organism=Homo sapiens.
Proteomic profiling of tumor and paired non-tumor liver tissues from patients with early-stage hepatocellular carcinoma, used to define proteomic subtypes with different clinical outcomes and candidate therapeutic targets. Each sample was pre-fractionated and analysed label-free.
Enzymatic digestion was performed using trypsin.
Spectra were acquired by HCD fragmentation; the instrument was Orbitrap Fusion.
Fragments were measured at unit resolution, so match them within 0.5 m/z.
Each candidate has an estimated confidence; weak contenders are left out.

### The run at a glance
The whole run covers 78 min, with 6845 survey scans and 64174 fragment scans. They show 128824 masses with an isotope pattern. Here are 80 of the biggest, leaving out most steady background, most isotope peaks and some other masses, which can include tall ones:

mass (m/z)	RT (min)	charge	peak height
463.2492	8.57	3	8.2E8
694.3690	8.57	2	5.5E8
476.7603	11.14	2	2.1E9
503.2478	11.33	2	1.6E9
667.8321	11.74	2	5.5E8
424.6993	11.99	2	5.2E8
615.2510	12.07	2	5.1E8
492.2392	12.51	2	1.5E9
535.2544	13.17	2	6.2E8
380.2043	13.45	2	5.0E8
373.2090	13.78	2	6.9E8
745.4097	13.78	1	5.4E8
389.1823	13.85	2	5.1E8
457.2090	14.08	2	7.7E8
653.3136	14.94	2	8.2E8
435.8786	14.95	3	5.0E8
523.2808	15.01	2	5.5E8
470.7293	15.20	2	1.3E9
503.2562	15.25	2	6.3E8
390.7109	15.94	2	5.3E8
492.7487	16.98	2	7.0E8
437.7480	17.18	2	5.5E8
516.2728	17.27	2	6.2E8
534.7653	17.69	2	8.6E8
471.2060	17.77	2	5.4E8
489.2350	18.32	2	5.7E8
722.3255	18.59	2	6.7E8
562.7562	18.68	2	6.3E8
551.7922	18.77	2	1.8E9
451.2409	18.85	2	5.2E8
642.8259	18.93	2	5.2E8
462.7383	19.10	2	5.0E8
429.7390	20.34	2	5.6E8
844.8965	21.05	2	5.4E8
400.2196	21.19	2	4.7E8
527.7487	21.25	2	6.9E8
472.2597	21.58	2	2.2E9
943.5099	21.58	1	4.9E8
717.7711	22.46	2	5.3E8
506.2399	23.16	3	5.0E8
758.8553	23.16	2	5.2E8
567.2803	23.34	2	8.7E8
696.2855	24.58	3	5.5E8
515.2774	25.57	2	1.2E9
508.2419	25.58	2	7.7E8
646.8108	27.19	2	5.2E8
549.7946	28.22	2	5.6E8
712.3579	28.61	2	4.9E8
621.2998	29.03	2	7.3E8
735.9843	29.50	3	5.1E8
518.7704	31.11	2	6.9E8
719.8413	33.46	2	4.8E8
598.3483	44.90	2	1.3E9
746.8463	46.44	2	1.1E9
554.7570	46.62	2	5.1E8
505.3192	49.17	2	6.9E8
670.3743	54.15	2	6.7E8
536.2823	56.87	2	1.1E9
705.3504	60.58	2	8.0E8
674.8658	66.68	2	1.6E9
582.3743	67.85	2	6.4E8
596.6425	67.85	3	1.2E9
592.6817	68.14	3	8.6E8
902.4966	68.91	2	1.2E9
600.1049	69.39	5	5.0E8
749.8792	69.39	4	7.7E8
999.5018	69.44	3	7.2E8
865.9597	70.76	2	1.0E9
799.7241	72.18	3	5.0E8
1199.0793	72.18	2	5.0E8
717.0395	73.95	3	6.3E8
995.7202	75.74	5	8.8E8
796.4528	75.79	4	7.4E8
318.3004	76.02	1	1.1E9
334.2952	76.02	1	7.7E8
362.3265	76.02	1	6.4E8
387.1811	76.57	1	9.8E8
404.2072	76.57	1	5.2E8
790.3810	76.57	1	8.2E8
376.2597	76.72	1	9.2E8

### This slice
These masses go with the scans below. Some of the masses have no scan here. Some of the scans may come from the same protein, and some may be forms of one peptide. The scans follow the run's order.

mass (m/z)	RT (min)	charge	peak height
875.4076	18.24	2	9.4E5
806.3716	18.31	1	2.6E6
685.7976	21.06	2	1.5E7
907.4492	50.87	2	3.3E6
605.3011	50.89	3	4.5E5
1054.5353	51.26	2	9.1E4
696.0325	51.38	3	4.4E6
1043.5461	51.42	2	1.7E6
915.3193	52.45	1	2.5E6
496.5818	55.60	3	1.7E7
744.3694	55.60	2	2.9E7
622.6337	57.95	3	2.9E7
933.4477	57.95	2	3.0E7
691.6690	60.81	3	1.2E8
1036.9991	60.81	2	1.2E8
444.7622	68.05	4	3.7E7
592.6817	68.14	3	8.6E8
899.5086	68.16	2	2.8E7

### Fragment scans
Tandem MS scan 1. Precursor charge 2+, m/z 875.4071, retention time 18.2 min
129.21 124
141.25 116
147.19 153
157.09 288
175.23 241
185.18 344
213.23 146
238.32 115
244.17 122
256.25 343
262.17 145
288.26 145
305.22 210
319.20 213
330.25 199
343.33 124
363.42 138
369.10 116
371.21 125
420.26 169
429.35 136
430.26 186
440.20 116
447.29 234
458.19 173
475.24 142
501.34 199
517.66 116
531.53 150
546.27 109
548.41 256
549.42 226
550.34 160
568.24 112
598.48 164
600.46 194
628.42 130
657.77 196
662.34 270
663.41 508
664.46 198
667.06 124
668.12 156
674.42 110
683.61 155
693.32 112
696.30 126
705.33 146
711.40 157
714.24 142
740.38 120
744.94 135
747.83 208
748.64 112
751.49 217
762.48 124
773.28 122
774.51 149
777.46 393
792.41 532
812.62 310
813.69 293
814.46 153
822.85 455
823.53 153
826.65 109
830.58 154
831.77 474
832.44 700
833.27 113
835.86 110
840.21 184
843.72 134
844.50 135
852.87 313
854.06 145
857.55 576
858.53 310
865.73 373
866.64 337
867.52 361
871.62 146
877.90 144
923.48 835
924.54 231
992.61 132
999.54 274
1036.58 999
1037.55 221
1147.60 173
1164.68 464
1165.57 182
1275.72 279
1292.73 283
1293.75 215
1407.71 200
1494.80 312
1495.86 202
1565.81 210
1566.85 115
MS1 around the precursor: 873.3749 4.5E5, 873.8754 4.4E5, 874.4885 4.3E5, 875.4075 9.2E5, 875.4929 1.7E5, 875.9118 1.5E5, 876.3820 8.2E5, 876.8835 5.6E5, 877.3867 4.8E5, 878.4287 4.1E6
Likeliest peptide: SPASDQQLMEDK[+57.0215]TSR (70%)
Labelled peaks: a2 (157.09); y1 (175.23); b2 (185.18); b3 (256.25); y2 (262.17); b4 (343.33); y3 (363.42); a5 (430.26); b5-H2O (440.20); b5 (458.19); y4 (548.41); b6-H2O (568.24); y5 (663.41); y5 M+1 (664.46); b7-H2O (696.30); b7 (714.24); y6 (792.41); y7 (923.48); y7 M+1 (924.54); y8 (1036.58); y8 M+1 (1037.55); y9-NH3 (1147.60); y9 (1164.68); y9 M+1 (1165.57); y10-NH3 (1275.72); y10 (1292.73); y10 M+1 (1293.75); y11 (1407.71); y12 (1494.80); y12 M+1 (1495.86); y13 (1565.81); y13 M+1 (1566.85)

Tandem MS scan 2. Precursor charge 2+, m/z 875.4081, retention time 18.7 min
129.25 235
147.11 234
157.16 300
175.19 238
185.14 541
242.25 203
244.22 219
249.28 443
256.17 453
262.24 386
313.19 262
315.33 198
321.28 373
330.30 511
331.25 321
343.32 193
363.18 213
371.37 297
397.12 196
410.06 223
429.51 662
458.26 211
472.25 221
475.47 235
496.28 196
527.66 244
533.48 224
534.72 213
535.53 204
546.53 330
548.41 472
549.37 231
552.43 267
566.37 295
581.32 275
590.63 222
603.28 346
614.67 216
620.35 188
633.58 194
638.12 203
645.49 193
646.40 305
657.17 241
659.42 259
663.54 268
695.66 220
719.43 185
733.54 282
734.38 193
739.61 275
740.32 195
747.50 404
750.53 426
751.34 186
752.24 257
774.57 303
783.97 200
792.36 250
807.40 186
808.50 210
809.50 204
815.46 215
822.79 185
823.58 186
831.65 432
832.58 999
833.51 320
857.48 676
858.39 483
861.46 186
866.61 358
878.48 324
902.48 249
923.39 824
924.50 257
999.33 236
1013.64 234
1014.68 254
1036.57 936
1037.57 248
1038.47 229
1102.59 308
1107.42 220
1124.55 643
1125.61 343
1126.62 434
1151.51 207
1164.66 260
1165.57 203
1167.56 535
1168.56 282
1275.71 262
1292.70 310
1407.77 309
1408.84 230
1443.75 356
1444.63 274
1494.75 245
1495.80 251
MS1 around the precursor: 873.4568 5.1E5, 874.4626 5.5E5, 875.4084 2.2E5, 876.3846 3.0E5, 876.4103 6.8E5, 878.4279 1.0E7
Likeliest peptide: SPASDQQLMEDK[+57.0215]TSR (90%)
Labelled peaks: a2 or y1-H2O (157.16); y1 (175.19); b2 (185.14); y2-H2O (244.22); b3 (256.17); y2 (262.24); b4 (343.32); y3 (363.18); b5 (458.26); y4 (548.41); y4 M+1 (549.37); y6 (792.36); p-H2O++ (866.61); y7 (923.39); y7 M+1 (924.50); y8 (1036.57); y8 M+1 (1037.57); y9 (1164.66); y9 M+1 (1165.57); y10 (1292.70); y11 (1407.77); y11 M+1 (1408.84); y12 (1494.75); y12 M+1 (1495.80)

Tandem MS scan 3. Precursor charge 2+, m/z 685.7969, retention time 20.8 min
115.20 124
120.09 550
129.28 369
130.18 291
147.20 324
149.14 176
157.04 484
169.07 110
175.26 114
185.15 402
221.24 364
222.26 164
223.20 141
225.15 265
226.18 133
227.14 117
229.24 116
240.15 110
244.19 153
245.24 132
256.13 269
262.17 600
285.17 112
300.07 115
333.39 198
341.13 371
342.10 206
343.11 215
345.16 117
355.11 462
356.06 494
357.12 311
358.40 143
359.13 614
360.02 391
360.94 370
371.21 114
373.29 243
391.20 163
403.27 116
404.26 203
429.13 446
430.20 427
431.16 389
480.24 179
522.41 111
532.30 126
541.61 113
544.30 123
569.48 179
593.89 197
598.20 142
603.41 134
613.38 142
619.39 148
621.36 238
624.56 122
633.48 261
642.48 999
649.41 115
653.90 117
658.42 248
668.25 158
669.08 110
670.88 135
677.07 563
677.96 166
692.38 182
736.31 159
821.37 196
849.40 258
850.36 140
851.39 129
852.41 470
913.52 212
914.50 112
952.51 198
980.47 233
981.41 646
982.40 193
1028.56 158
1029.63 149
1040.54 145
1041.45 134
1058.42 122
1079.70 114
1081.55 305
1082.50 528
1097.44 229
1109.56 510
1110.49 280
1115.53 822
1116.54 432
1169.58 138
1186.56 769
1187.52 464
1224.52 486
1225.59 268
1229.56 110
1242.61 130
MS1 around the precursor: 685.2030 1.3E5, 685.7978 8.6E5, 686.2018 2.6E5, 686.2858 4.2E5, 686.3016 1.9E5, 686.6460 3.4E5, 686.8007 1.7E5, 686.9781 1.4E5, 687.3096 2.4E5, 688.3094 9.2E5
Relative to scan 2, this peptide measures about 379.22 Da lighter. Recurring here: scan 2's b2, b3 and b4. Shifted by that mass: scan 2's y11 to 1028.56 (y8 here), y12 to 1115.53 (y9 here).
Likeliest peptide: SPASDQQLMEDK, carrying a sodium ion in place of a proton (+21.982 Da) at an undetermined site (90%)
Labelled peaks: y1 (147.20); a2 (157.04); b2 (185.15); y2-H2O (244.19); b3 (256.13); y2 (262.17); b4 (343.11); y3 (391.20); b5 (480.24); y4 (522.41); y10++ (593.89); y11++ (642.48); p-H2O++ (677.07); b7 (736.31); b8 (849.40); b8 M+1 (850.36); a9 (952.51); b9 (980.47); y8 (1028.56); b10 (1109.56); b10 M+1 (1110.49); y9 (1115.53); y9 M+1 (1116.54); y10 (1186.56); y10 M+1 (1187.52); b11 (1224.52); b11 M+1 (1225.59)

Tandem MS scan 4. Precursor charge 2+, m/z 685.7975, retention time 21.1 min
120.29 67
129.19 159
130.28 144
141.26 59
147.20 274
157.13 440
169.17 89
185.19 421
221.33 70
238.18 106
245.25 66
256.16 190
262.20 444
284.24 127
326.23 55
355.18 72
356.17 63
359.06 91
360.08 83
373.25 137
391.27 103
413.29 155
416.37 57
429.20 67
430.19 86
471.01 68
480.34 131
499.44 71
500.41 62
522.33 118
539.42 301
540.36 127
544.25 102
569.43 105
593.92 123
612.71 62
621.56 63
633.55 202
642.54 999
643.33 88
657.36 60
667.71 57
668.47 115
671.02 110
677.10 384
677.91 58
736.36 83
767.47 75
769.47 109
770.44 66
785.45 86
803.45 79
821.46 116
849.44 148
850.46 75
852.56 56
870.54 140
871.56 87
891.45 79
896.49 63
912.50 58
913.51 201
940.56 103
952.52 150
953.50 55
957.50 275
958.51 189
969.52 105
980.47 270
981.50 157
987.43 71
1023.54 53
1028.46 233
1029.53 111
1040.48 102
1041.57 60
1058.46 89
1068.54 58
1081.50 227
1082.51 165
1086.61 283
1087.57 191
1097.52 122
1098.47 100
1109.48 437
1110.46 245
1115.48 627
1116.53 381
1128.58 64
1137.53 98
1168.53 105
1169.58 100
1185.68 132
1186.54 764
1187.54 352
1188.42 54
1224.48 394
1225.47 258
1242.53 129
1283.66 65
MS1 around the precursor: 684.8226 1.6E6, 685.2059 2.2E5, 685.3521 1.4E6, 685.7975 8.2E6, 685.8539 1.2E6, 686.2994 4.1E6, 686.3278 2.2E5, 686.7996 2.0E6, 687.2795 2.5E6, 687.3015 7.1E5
Same precursor as scan 3 and at about the same time. A modification may sit on another residue here, which would move the fragments between the two sites. Shared peaks include scan 3's b11, y1, y2, y8, y9, y10, y10++ and y11++.
Likeliest peptide: SPASDQQLMEDK, carrying a sodium ion in place of a proton (+21.982 Da) at an undetermined site (90%)
Labelled peaks: y1-H2O (129.19); y1 (147.20); a2 (157.13); b2 (185.19); b3-H2O (238.18); y2-NH3 (245.25); b3 (256.16); y2 (262.20); y3 (413.29); a5 (430.19); y4 (544.25); y10++ (593.92); y11++ (642.54); y5 (657.36); p-H2O++ (677.10); y6-H2O (767.47); y6 (785.45); y7-NH3 (896.49); y7 (913.51); y8 (1028.46); y8 M+1 (1029.53); a10 (1081.50); y9-H2O (1097.52); b10 (1109.48); b10 M+1 (1110.46); y9 (1115.48); y9 M+1 (1116.53); y10-H2O (1168.53); y10 (1186.54); y10 M+1 (1187.54); b11 (1224.48); b11 M+1 (1225.47); y11 (1283.66)

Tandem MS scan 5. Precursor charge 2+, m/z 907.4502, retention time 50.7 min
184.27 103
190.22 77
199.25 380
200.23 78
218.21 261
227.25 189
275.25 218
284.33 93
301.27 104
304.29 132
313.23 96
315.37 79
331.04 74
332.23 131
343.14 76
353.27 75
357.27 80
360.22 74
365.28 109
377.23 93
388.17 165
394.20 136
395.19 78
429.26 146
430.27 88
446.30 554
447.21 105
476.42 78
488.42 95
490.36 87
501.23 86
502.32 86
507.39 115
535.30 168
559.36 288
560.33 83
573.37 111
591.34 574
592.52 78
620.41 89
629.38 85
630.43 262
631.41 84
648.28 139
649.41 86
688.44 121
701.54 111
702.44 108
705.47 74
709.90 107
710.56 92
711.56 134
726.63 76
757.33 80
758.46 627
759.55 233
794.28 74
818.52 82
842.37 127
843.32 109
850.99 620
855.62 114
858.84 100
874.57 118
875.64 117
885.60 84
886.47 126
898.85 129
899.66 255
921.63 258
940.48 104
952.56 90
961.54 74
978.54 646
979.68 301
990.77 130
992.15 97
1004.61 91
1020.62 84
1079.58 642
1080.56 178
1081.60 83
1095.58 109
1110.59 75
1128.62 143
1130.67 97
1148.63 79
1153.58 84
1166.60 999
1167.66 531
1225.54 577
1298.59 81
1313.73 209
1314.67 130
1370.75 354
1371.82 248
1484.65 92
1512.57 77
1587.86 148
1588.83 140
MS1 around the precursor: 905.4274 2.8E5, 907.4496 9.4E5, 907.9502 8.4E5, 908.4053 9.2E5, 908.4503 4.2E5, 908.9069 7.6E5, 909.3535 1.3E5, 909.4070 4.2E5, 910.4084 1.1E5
Likeliest peptide: LLGC[+57.0215]GFSTGYGAAINNAK (99%)
Labelled peaks: a2 (199.25); y2 (218.21); b2 (227.25); b3 (284.33); y3-NH3 (315.37); y3 (332.23); y4-NH3 (429.26); y4 (446.30); y4 M+1 (447.21); b5 (501.23); y5 (559.36); y5 M+1 (560.33); a6 (620.41); y6 (630.43); y6 M+1 (631.41); b6 (648.28); y7 (701.54); y8 (758.46); y8 M+1 (759.55); y16++ (794.28); b8-H2O (818.52); y17++ (850.99); y9 (921.63); y10-NH3 (961.54); y10 (978.54); y10 M+1 (979.68); y11 (1079.58); y11 M+1 (1080.56); b11-H2O (1095.58); y12-H2O (1148.63); y12 (1166.60); y12 M+1 (1167.66); y13 (1313.73); y13 M+1 (1314.67); y14 (1370.75); y14 M+1 (1371.82); y16 (1587.86); y16 M+1 (1588.83)

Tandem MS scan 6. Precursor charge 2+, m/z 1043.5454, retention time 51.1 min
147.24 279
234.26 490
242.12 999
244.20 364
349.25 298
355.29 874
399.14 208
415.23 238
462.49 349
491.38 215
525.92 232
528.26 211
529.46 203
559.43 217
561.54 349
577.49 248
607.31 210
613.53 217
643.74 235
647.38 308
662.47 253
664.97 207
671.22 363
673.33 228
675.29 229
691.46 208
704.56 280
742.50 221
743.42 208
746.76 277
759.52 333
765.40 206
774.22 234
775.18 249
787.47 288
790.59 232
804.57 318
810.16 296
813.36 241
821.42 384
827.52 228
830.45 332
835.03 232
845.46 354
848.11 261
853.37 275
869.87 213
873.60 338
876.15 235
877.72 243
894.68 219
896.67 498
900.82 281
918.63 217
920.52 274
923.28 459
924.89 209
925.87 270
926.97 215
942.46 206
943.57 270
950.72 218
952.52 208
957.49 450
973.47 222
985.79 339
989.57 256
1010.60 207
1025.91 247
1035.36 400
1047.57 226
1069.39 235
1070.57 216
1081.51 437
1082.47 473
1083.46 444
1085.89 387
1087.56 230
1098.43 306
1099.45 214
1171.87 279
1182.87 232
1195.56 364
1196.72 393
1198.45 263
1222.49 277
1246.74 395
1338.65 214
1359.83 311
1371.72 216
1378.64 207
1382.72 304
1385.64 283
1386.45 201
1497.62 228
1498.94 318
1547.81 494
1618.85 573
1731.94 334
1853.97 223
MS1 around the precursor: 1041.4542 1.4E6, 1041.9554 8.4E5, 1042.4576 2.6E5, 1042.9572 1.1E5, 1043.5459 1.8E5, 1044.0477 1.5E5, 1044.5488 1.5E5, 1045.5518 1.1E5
Likeliest peptide: IQIIATSLC[+57.0215]HTDATVIDSK (99%)
Labelled peaks: y1 (147.24); y2 (234.26); b2 (242.12); y3 (349.25); b3 (355.29); y4 (462.49); y5 (561.54); y6 (662.47); y15++ (810.16); y8-H2O (830.45); y17++ (923.28); y11 (1246.74); y12 (1359.83); y14 (1547.81); y15 (1618.85); y16 (1731.94)

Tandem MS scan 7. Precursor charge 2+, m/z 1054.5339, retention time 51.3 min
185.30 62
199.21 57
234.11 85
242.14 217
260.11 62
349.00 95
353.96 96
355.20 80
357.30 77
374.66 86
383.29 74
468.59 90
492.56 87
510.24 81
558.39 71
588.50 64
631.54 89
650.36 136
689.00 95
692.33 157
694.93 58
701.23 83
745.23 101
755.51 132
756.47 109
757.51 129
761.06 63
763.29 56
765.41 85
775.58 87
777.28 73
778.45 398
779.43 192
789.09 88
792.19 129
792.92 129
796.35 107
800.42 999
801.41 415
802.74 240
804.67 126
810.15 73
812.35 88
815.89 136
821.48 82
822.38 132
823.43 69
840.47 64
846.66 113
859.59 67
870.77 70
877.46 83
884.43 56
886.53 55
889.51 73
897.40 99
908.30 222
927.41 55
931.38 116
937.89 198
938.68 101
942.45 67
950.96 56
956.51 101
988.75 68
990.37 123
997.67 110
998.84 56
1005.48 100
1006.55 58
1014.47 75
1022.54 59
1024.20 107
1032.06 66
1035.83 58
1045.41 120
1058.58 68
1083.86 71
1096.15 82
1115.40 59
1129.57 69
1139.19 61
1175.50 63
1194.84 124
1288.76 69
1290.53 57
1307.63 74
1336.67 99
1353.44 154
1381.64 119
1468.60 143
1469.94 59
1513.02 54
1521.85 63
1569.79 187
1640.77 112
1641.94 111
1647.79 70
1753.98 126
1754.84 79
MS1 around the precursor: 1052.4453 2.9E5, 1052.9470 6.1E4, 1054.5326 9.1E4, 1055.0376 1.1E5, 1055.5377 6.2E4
Likeliest peptide: no confident match

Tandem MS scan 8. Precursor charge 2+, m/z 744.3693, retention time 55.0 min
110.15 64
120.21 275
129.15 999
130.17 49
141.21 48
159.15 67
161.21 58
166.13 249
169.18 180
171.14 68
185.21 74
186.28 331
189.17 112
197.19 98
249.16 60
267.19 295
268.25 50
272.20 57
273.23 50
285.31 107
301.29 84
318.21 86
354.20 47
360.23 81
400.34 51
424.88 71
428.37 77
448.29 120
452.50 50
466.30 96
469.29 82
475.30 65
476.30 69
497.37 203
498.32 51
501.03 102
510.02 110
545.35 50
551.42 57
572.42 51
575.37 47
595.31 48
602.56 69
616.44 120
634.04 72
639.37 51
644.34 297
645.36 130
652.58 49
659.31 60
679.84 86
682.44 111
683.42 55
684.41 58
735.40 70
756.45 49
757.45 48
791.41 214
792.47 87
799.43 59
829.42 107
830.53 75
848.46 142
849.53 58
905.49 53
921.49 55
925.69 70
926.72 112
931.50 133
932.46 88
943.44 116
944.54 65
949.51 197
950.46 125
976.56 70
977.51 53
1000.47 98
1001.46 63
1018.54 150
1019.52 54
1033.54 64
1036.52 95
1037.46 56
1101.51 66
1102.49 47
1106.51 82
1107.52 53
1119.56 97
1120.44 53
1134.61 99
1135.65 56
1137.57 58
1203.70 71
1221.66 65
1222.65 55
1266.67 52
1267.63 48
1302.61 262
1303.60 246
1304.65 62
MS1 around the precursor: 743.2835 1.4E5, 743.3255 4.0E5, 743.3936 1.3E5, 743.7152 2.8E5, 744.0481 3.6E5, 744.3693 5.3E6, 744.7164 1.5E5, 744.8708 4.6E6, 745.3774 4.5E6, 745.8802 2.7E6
Likeliest peptide: GKPVYHFFGTSTF (99%)
Labelled peaks: imm. H (110.15); imm. F (120.21); y1 (166.13); b2-NH3 (169.18); b2 (186.28); y2-H2O (249.16); y2 (267.19); y3 (354.20); b5 (545.35); y6 (659.31); b6 (682.44); b6 M+1 (683.42); p-H2O++ (735.40); b7 (829.42); y8 (943.44); y8 M+1 (944.54); b8 (976.56); b8 M+1 (977.51); b9 (1033.54); y9 (1106.51); y9 M+1 (1107.52); b10 (1134.61); b10 M+1 (1135.65); b11-H2O (1203.70); b11 (1221.66); b11 M+1 (1222.65); y11 (1302.61); y11 M+1 (1303.60)

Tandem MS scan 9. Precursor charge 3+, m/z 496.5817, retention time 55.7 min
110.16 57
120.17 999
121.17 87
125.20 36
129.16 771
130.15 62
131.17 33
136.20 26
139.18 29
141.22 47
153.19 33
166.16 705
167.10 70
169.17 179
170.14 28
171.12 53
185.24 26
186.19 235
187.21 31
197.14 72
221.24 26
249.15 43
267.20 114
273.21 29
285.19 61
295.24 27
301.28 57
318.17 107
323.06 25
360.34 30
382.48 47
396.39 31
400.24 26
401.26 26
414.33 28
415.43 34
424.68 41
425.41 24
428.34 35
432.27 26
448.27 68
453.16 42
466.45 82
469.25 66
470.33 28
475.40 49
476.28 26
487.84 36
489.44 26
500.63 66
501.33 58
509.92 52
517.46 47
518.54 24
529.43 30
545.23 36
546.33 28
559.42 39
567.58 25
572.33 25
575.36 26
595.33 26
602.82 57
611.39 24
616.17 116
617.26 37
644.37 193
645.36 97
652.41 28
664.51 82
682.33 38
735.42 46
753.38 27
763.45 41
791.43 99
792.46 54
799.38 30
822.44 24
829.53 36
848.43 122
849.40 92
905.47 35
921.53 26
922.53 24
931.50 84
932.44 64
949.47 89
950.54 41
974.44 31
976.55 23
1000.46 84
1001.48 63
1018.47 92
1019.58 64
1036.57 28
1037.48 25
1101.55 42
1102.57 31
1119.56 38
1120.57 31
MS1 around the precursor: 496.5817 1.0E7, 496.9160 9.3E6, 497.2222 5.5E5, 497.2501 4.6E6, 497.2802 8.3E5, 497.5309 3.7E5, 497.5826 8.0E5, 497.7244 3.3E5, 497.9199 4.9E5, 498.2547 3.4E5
The same neutral mass as scan 8, in a different charge state. Recurring here: that scan's b2, b6, b7, b8, y1 and y2.
Likeliest peptide: GKPVYHFFGTSTF (99%)
Labelled peaks: imm. H (110.16); imm. F (120.17); imm. Y (136.20); y1 (166.16); b2-NH3 (169.17); b2 (186.19); y2 (267.20); b6-H2O (664.51); b6 (682.33); b7 (829.53); b8 (976.55)

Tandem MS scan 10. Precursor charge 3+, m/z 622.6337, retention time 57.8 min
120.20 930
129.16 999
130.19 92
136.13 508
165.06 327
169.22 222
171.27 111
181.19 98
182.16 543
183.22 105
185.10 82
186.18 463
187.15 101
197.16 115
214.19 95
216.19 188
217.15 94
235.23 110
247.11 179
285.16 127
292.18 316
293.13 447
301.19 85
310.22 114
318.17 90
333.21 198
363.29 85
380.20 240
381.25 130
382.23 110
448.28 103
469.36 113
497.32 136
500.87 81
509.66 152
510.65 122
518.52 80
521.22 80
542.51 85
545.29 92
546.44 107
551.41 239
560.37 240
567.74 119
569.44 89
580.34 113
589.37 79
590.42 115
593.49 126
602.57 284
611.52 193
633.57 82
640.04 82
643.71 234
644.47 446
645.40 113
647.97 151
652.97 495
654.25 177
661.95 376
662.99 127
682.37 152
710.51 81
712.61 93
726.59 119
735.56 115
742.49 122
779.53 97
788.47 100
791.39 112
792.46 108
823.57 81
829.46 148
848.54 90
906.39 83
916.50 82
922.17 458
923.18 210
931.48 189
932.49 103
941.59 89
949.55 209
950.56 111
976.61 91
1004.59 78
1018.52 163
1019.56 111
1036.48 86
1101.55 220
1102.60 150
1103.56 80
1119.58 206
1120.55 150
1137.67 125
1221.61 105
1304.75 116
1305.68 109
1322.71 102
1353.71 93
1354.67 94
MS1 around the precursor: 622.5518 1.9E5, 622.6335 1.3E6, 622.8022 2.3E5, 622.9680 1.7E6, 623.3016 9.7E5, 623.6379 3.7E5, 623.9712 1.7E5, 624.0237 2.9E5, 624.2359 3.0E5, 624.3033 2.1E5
Relative to scan 8, this peptide measures about 378.16 Da heavier. The peaks in common include that scan's b2, b5, b6, b7, b8 and b11.
Likeliest peptide: GKPVYHFFGTSTFSQY (99%)
Labelled peaks: imm. F (120.20); imm. Y (136.13); y1 (182.16); b2 (186.18); y2-H2O (292.18); y2-NH3 (293.13); y2 (310.22); b5 (545.29); b10++ (567.74); b11++ (611.52); b12-H2O++ or y11-NH3++ (652.97); b12++ (661.95); b6 (682.37); b13++ (735.56); b7 (829.46); b8 (976.61); b11 (1221.61); b12 (1322.71)

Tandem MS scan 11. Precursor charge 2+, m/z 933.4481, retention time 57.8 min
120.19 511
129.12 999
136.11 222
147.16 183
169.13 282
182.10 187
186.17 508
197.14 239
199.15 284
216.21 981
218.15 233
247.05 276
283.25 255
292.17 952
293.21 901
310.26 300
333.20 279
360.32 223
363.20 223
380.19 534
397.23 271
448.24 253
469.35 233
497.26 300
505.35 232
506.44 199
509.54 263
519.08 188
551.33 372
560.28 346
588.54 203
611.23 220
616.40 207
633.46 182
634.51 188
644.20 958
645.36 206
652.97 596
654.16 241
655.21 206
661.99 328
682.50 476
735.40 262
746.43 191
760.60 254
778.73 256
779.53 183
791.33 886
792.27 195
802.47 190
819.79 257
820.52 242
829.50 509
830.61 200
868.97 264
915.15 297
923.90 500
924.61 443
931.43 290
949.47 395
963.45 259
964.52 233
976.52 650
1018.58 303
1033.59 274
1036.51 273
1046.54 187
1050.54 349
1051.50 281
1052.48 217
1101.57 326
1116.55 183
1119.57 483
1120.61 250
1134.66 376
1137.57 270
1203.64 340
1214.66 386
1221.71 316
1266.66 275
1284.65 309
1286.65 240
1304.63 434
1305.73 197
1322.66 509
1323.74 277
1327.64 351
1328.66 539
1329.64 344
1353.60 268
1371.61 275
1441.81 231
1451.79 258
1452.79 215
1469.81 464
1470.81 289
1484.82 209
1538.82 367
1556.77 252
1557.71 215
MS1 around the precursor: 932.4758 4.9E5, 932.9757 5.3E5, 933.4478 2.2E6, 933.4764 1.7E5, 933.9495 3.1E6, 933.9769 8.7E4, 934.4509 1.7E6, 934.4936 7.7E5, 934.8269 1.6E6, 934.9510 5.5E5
Same neutral mass as scan 10, in a different charge state and at about the same time. Shared peaks include that scan's b6, b7, b8, b11, b12, b13++, y1 and y2.
Likeliest peptide: GKPVYHFFGTSTFSQY (99%)
Labelled peaks: imm. F (120.19); imm. Y (136.11); b2-NH3 (169.13); y1 (182.10); b2 (186.17); b3 (283.25); y2-H2O (292.17); y2 (310.26); y3 (397.23); y5 (645.36); b6 (682.50); b13++ (735.40); b7 (829.50); b7 M+1 (830.61); p-H2O++ (924.61); b8 (976.52); b9 (1033.59); b10-H2O (1116.55); b10 (1134.66); b11-H2O (1203.64); b11 (1221.71); b12 (1322.66); b12 M+1 (1323.74); a13 (1441.81); b13-H2O (1451.79); b13 (1469.81); b13 M+1 (1470.81); y12 (1484.82); b14-H2O (1538.82); b14 (1556.77); b14 M+1 (1557.71)

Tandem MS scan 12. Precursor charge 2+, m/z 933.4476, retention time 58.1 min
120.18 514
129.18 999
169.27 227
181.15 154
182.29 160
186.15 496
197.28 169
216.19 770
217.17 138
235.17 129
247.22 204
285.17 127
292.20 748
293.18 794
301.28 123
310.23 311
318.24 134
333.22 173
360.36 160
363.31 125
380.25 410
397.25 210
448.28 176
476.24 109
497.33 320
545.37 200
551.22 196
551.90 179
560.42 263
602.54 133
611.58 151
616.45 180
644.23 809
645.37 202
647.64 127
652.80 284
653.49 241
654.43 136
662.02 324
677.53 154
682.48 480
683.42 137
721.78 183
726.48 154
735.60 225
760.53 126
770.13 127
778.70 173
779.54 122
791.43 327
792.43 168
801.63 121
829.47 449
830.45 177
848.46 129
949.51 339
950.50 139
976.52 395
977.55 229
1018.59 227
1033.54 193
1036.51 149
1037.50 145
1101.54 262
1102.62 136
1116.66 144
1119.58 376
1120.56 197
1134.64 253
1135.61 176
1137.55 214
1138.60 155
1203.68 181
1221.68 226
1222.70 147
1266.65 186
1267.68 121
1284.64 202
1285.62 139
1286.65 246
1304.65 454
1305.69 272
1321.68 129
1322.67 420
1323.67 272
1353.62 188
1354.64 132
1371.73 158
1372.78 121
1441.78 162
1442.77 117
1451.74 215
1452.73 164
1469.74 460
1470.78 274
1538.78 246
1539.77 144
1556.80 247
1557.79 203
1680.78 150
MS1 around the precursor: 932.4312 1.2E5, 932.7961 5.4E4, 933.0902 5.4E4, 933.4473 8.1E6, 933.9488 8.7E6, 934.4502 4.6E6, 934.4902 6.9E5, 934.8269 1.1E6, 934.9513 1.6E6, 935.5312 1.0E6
The same precursor as scan 11 and at about the same time. The peaks in common include scan 11's b9, b10, b11, b12, b13, b14, y2 and y3.
Likeliest peptide: GKPVYHFFGTSTFSQY (99%)
Labelled peaks: imm. F (120.18); b2 (186.15); y2-H2O (292.20); y2-NH3 (293.18); y2 (310.23); y3 (397.25); b5 (545.37); b6 (682.48); b6 M+1 (683.42); b7 (829.47); b7 M+1 (830.45); b8 (976.52); b8 M+1 (977.55); b9 (1033.54); y9 (1037.50); b10-H2O (1116.66); b10 (1134.64); b10 M+1 (1135.61); b11-H2O (1203.68); b11 (1221.68); b11 M+1 (1222.70); b12-H2O (1304.65); y11 (1321.68); b12 (1322.67); b12 M+1 (1323.67); a13 (1441.78); b13-H2O (1451.74); b13 (1469.74); b13 M+1 (1470.78); b14-H2O (1538.78); b14 (1556.80); b14 M+1 (1557.79); y14 (1680.78)

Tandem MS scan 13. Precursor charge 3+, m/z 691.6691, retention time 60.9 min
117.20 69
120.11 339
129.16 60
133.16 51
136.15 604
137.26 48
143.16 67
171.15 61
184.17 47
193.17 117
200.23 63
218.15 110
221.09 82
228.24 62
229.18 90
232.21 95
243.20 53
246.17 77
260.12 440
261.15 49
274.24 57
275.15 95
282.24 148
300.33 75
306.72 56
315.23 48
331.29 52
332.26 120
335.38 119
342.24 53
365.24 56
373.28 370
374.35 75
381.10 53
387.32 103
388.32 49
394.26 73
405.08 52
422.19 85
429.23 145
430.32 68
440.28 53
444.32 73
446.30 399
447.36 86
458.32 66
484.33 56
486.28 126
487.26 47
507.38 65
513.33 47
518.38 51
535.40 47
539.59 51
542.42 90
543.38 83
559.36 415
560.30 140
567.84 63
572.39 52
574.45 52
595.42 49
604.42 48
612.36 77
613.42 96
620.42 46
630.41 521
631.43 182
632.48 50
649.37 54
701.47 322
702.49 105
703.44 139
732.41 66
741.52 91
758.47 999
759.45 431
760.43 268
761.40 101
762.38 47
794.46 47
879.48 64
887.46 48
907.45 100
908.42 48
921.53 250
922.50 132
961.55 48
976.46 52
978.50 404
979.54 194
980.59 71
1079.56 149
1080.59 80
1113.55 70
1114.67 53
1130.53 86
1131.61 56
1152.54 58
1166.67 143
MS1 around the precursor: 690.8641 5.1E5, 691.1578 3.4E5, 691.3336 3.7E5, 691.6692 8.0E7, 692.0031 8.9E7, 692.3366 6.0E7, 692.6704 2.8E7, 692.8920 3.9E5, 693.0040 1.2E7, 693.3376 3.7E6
Relative to scan 5, the neutral mass is about 259.10 Da heavier. Recurring here: that scan's y6, y7, y8, y9, y10, y11, y12 and y16++. Shifted by that mass: scan 5's b2 to 486.28 (b4 here).
Likeliest peptide: VC[+57.0215]LLGC[+57.0215]GFSTGYGAAINNAK (99%)
Labelled peaks: imm. F (120.11); y1-H2O (129.16); imm. Y (136.15); y2-H2O (200.23); y2 (218.15); a2 (232.21); b2 (260.12); y3-NH3 (315.23); y3 (332.26); b3 (373.28); b3 M+1 (374.35); y4-NH3 (429.23); y4 (446.30); y4 M+1 (447.36); b4 (486.28); b4 M+1 (487.26); y5-NH3 (542.42); y5 (559.36); y5 M+1 (560.30); y6-H2O (612.36); y6-NH3 (613.42); y6 (630.41); y6 M+1 (631.43); y7 (701.47); y7 M+1 (702.49); b6 (703.44); y8-NH3 (741.52); y8 (758.47); y8 M+1 (759.45); y16++ (794.46); b8 or y18++ (907.45); y9 (921.53); y9 M+1 (922.50); y10-NH3 (961.55); b9-H2O (976.46); y10 (978.50); y10 M+1 (979.54); y11 (1079.56); y11 M+1 (1080.59); b11 (1152.54); y12 (1166.67)

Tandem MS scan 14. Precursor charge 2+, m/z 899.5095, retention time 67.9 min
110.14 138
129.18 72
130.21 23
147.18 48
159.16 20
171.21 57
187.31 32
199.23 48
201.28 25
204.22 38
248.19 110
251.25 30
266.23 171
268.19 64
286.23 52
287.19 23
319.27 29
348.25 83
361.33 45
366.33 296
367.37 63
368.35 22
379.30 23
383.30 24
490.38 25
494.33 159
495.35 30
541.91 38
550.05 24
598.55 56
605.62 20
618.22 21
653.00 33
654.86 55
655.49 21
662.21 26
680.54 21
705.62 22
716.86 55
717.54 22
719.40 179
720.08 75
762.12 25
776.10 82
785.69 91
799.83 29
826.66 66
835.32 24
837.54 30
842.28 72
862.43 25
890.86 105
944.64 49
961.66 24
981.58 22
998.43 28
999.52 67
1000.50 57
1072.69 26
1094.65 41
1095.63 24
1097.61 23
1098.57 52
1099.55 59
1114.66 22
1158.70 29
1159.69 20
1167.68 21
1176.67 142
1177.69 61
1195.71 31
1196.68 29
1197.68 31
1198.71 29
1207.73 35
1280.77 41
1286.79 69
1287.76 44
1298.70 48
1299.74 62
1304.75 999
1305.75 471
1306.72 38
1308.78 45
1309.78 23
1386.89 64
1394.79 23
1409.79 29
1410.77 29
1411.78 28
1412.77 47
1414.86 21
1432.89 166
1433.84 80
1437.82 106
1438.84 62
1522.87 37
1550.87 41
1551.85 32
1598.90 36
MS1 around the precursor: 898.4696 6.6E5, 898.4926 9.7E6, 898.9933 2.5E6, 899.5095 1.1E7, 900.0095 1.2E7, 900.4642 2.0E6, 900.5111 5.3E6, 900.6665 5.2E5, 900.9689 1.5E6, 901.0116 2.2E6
Likeliest peptide: no confident match

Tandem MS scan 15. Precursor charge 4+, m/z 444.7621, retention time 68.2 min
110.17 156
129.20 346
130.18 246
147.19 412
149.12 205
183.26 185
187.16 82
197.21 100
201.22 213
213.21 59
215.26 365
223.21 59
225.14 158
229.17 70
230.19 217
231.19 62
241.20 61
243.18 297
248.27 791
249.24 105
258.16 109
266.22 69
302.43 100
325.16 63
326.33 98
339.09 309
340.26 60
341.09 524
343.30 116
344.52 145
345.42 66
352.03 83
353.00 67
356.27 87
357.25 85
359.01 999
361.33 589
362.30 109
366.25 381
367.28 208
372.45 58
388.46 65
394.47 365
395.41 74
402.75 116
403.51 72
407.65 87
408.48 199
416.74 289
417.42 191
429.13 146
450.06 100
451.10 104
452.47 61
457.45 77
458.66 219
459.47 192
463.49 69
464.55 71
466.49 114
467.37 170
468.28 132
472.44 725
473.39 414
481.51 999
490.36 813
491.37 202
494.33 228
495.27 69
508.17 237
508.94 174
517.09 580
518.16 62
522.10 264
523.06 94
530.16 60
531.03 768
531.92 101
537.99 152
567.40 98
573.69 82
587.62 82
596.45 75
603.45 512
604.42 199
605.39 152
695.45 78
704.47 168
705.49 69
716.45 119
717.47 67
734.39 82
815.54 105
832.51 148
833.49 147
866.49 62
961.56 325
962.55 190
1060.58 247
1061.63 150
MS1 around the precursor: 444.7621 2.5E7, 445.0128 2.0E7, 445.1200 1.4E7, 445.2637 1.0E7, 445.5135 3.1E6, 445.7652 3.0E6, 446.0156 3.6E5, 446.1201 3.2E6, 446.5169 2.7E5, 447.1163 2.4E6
Likeliest peptide: DLHKPIQEVIIELTK (99%)
Labelled peaks: imm. H (110.17); y1-H2O (129.20); y1 (147.19); a2 (201.22); b2 (229.17); y2-H2O (230.19); y2 (248.27); y5++ (302.43); y3-H2O (343.30); y6++ (359.01); y3 (361.33); y3 M+1 (362.30); b3 (366.25); b7++ (416.74); b8++ (481.51); y4 (490.36); y4 M+1 (491.37); b4 (494.33); b4 M+1 (495.27); y13+++ (517.09); b9++ (531.03); b10++ (587.62); y5 (603.45); y5 M+1 (604.42); b6 (704.47); b6 M+1 (705.49); y6 (716.45); y6 M+1 (717.47); y7 or b14++ (815.54); b7 (832.51); b8 (961.56); b8 M+1 (962.55); b9 (1060.58); b9 M+1 (1061.63)

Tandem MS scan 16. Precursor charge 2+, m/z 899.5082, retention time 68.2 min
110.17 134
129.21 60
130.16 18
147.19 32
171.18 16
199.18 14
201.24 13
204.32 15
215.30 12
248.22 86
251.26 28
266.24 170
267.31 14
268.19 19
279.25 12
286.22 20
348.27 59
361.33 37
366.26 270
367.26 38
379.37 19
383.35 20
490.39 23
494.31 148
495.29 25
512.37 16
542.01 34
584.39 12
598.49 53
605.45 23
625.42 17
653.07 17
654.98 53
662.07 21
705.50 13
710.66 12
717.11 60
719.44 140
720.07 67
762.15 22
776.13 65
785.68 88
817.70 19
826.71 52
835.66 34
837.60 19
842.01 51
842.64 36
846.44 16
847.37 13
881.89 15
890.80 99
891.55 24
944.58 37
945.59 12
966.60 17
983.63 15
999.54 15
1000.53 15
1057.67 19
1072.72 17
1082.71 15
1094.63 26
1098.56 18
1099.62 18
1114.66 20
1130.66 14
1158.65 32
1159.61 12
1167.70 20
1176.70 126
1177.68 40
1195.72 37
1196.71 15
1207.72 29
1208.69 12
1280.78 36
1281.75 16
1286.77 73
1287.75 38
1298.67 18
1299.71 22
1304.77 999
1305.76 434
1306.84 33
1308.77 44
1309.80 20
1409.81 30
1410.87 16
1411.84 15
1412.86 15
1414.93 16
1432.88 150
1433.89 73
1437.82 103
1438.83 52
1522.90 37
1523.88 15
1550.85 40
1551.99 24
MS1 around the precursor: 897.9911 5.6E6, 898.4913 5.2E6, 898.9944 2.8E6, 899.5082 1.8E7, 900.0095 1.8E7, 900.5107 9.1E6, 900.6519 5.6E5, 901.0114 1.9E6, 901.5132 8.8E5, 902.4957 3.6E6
Relative to scan 15, the neutral mass is about 21.98 Da heavier. Shared peaks include that scan's b3, b4, y1, y2, y3 and y4.
Likeliest peptide: DLHKPIQEVIIELTK + a sodium ion in place of a proton (+21.982 Da) (site open) (90%)
Labelled peaks: imm. H (110.17); y1-H2O (129.21); y1 (147.19); y2 (248.22); b3-H2O (348.27); y3 (361.33); b3 (366.26); b3 M+1 (367.26); y4 (490.39); b4 (494.31); b4 M+1 (495.29); y12++ (717.11); b12++ (719.44); y13++ (785.68); y14++ (842.01); p-H2O++ (890.80); y9 (1094.63); a10 (1167.70); b10 (1195.72); b10 M+1 (1196.71); y10 (1207.72); y10 M+1 (1208.69); a11 (1280.78); y11-H2O (1286.77); y11 (1304.77); y11 M+1 (1305.76); b11 (1308.77); b11 M+1 (1309.80); a12 (1409.81); y12 (1432.88); y12 M+1 (1433.89); b12 (1437.82); b12 M+1 (1438.83); a13 (1522.90); b13 (1550.85)

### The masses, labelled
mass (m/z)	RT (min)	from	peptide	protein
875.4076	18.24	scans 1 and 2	SPASDQQLMEDK[+57.0215]TSR	ADH4
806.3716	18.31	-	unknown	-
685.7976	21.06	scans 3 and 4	SPASDQQLMEDK with a sodium ion in place of a proton (+21.982 Da); the site is not settled	ADH4
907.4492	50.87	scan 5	LLGC[+57.0215]GFSTGYGAAINNAK	ADH4
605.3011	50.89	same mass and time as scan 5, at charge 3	LLGC[+57.0215]GFSTGYGAAINNAK	ADH4
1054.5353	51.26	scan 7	unknown	-
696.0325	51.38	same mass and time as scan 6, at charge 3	IQIIATSLC[+57.0215]HTDATVIDSK	ADH4
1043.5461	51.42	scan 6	IQIIATSLC[+57.0215]HTDATVIDSK	ADH4
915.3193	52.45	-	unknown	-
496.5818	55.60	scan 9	GKPVYHFFGTSTF	ADH4
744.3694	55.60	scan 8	GKPVYHFFGTSTF	ADH4
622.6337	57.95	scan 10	GKPVYHFFGTSTFSQY	ADH4
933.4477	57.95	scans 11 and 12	GKPVYHFFGTSTFSQY	ADH4
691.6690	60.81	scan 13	VC[+57.0215]LLGC[+57.0215]GFSTGYGAAINNAK	ADH4
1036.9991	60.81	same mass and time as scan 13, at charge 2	VC[+57.0215]LLGC[+57.0215]GFSTGYGAAINNAK	ADH4
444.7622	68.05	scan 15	DLHKPIQEVIIELTK	ADH4
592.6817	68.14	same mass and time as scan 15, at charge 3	DLHKPIQEVIIELTK	ADH4
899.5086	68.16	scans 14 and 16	DLHKPIQEVIIELTK, carrying a sodium ion in place of a proton (+21.982 Da) at an undetermined site	ADH4

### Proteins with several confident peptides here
- Scans 2, 3, 4, 5, 6, 8, 9, 10, 11, 12, 13, 15 and 16: 8 peptides of All-trans-retinol dehydrogenase [NAD(+)] ADH4 (ADH4, P08319). These scans cover residues 39-57, 121-135, 140-155, 175-194 and 251-265 of its 380 residues. Scan 1 may belong here too.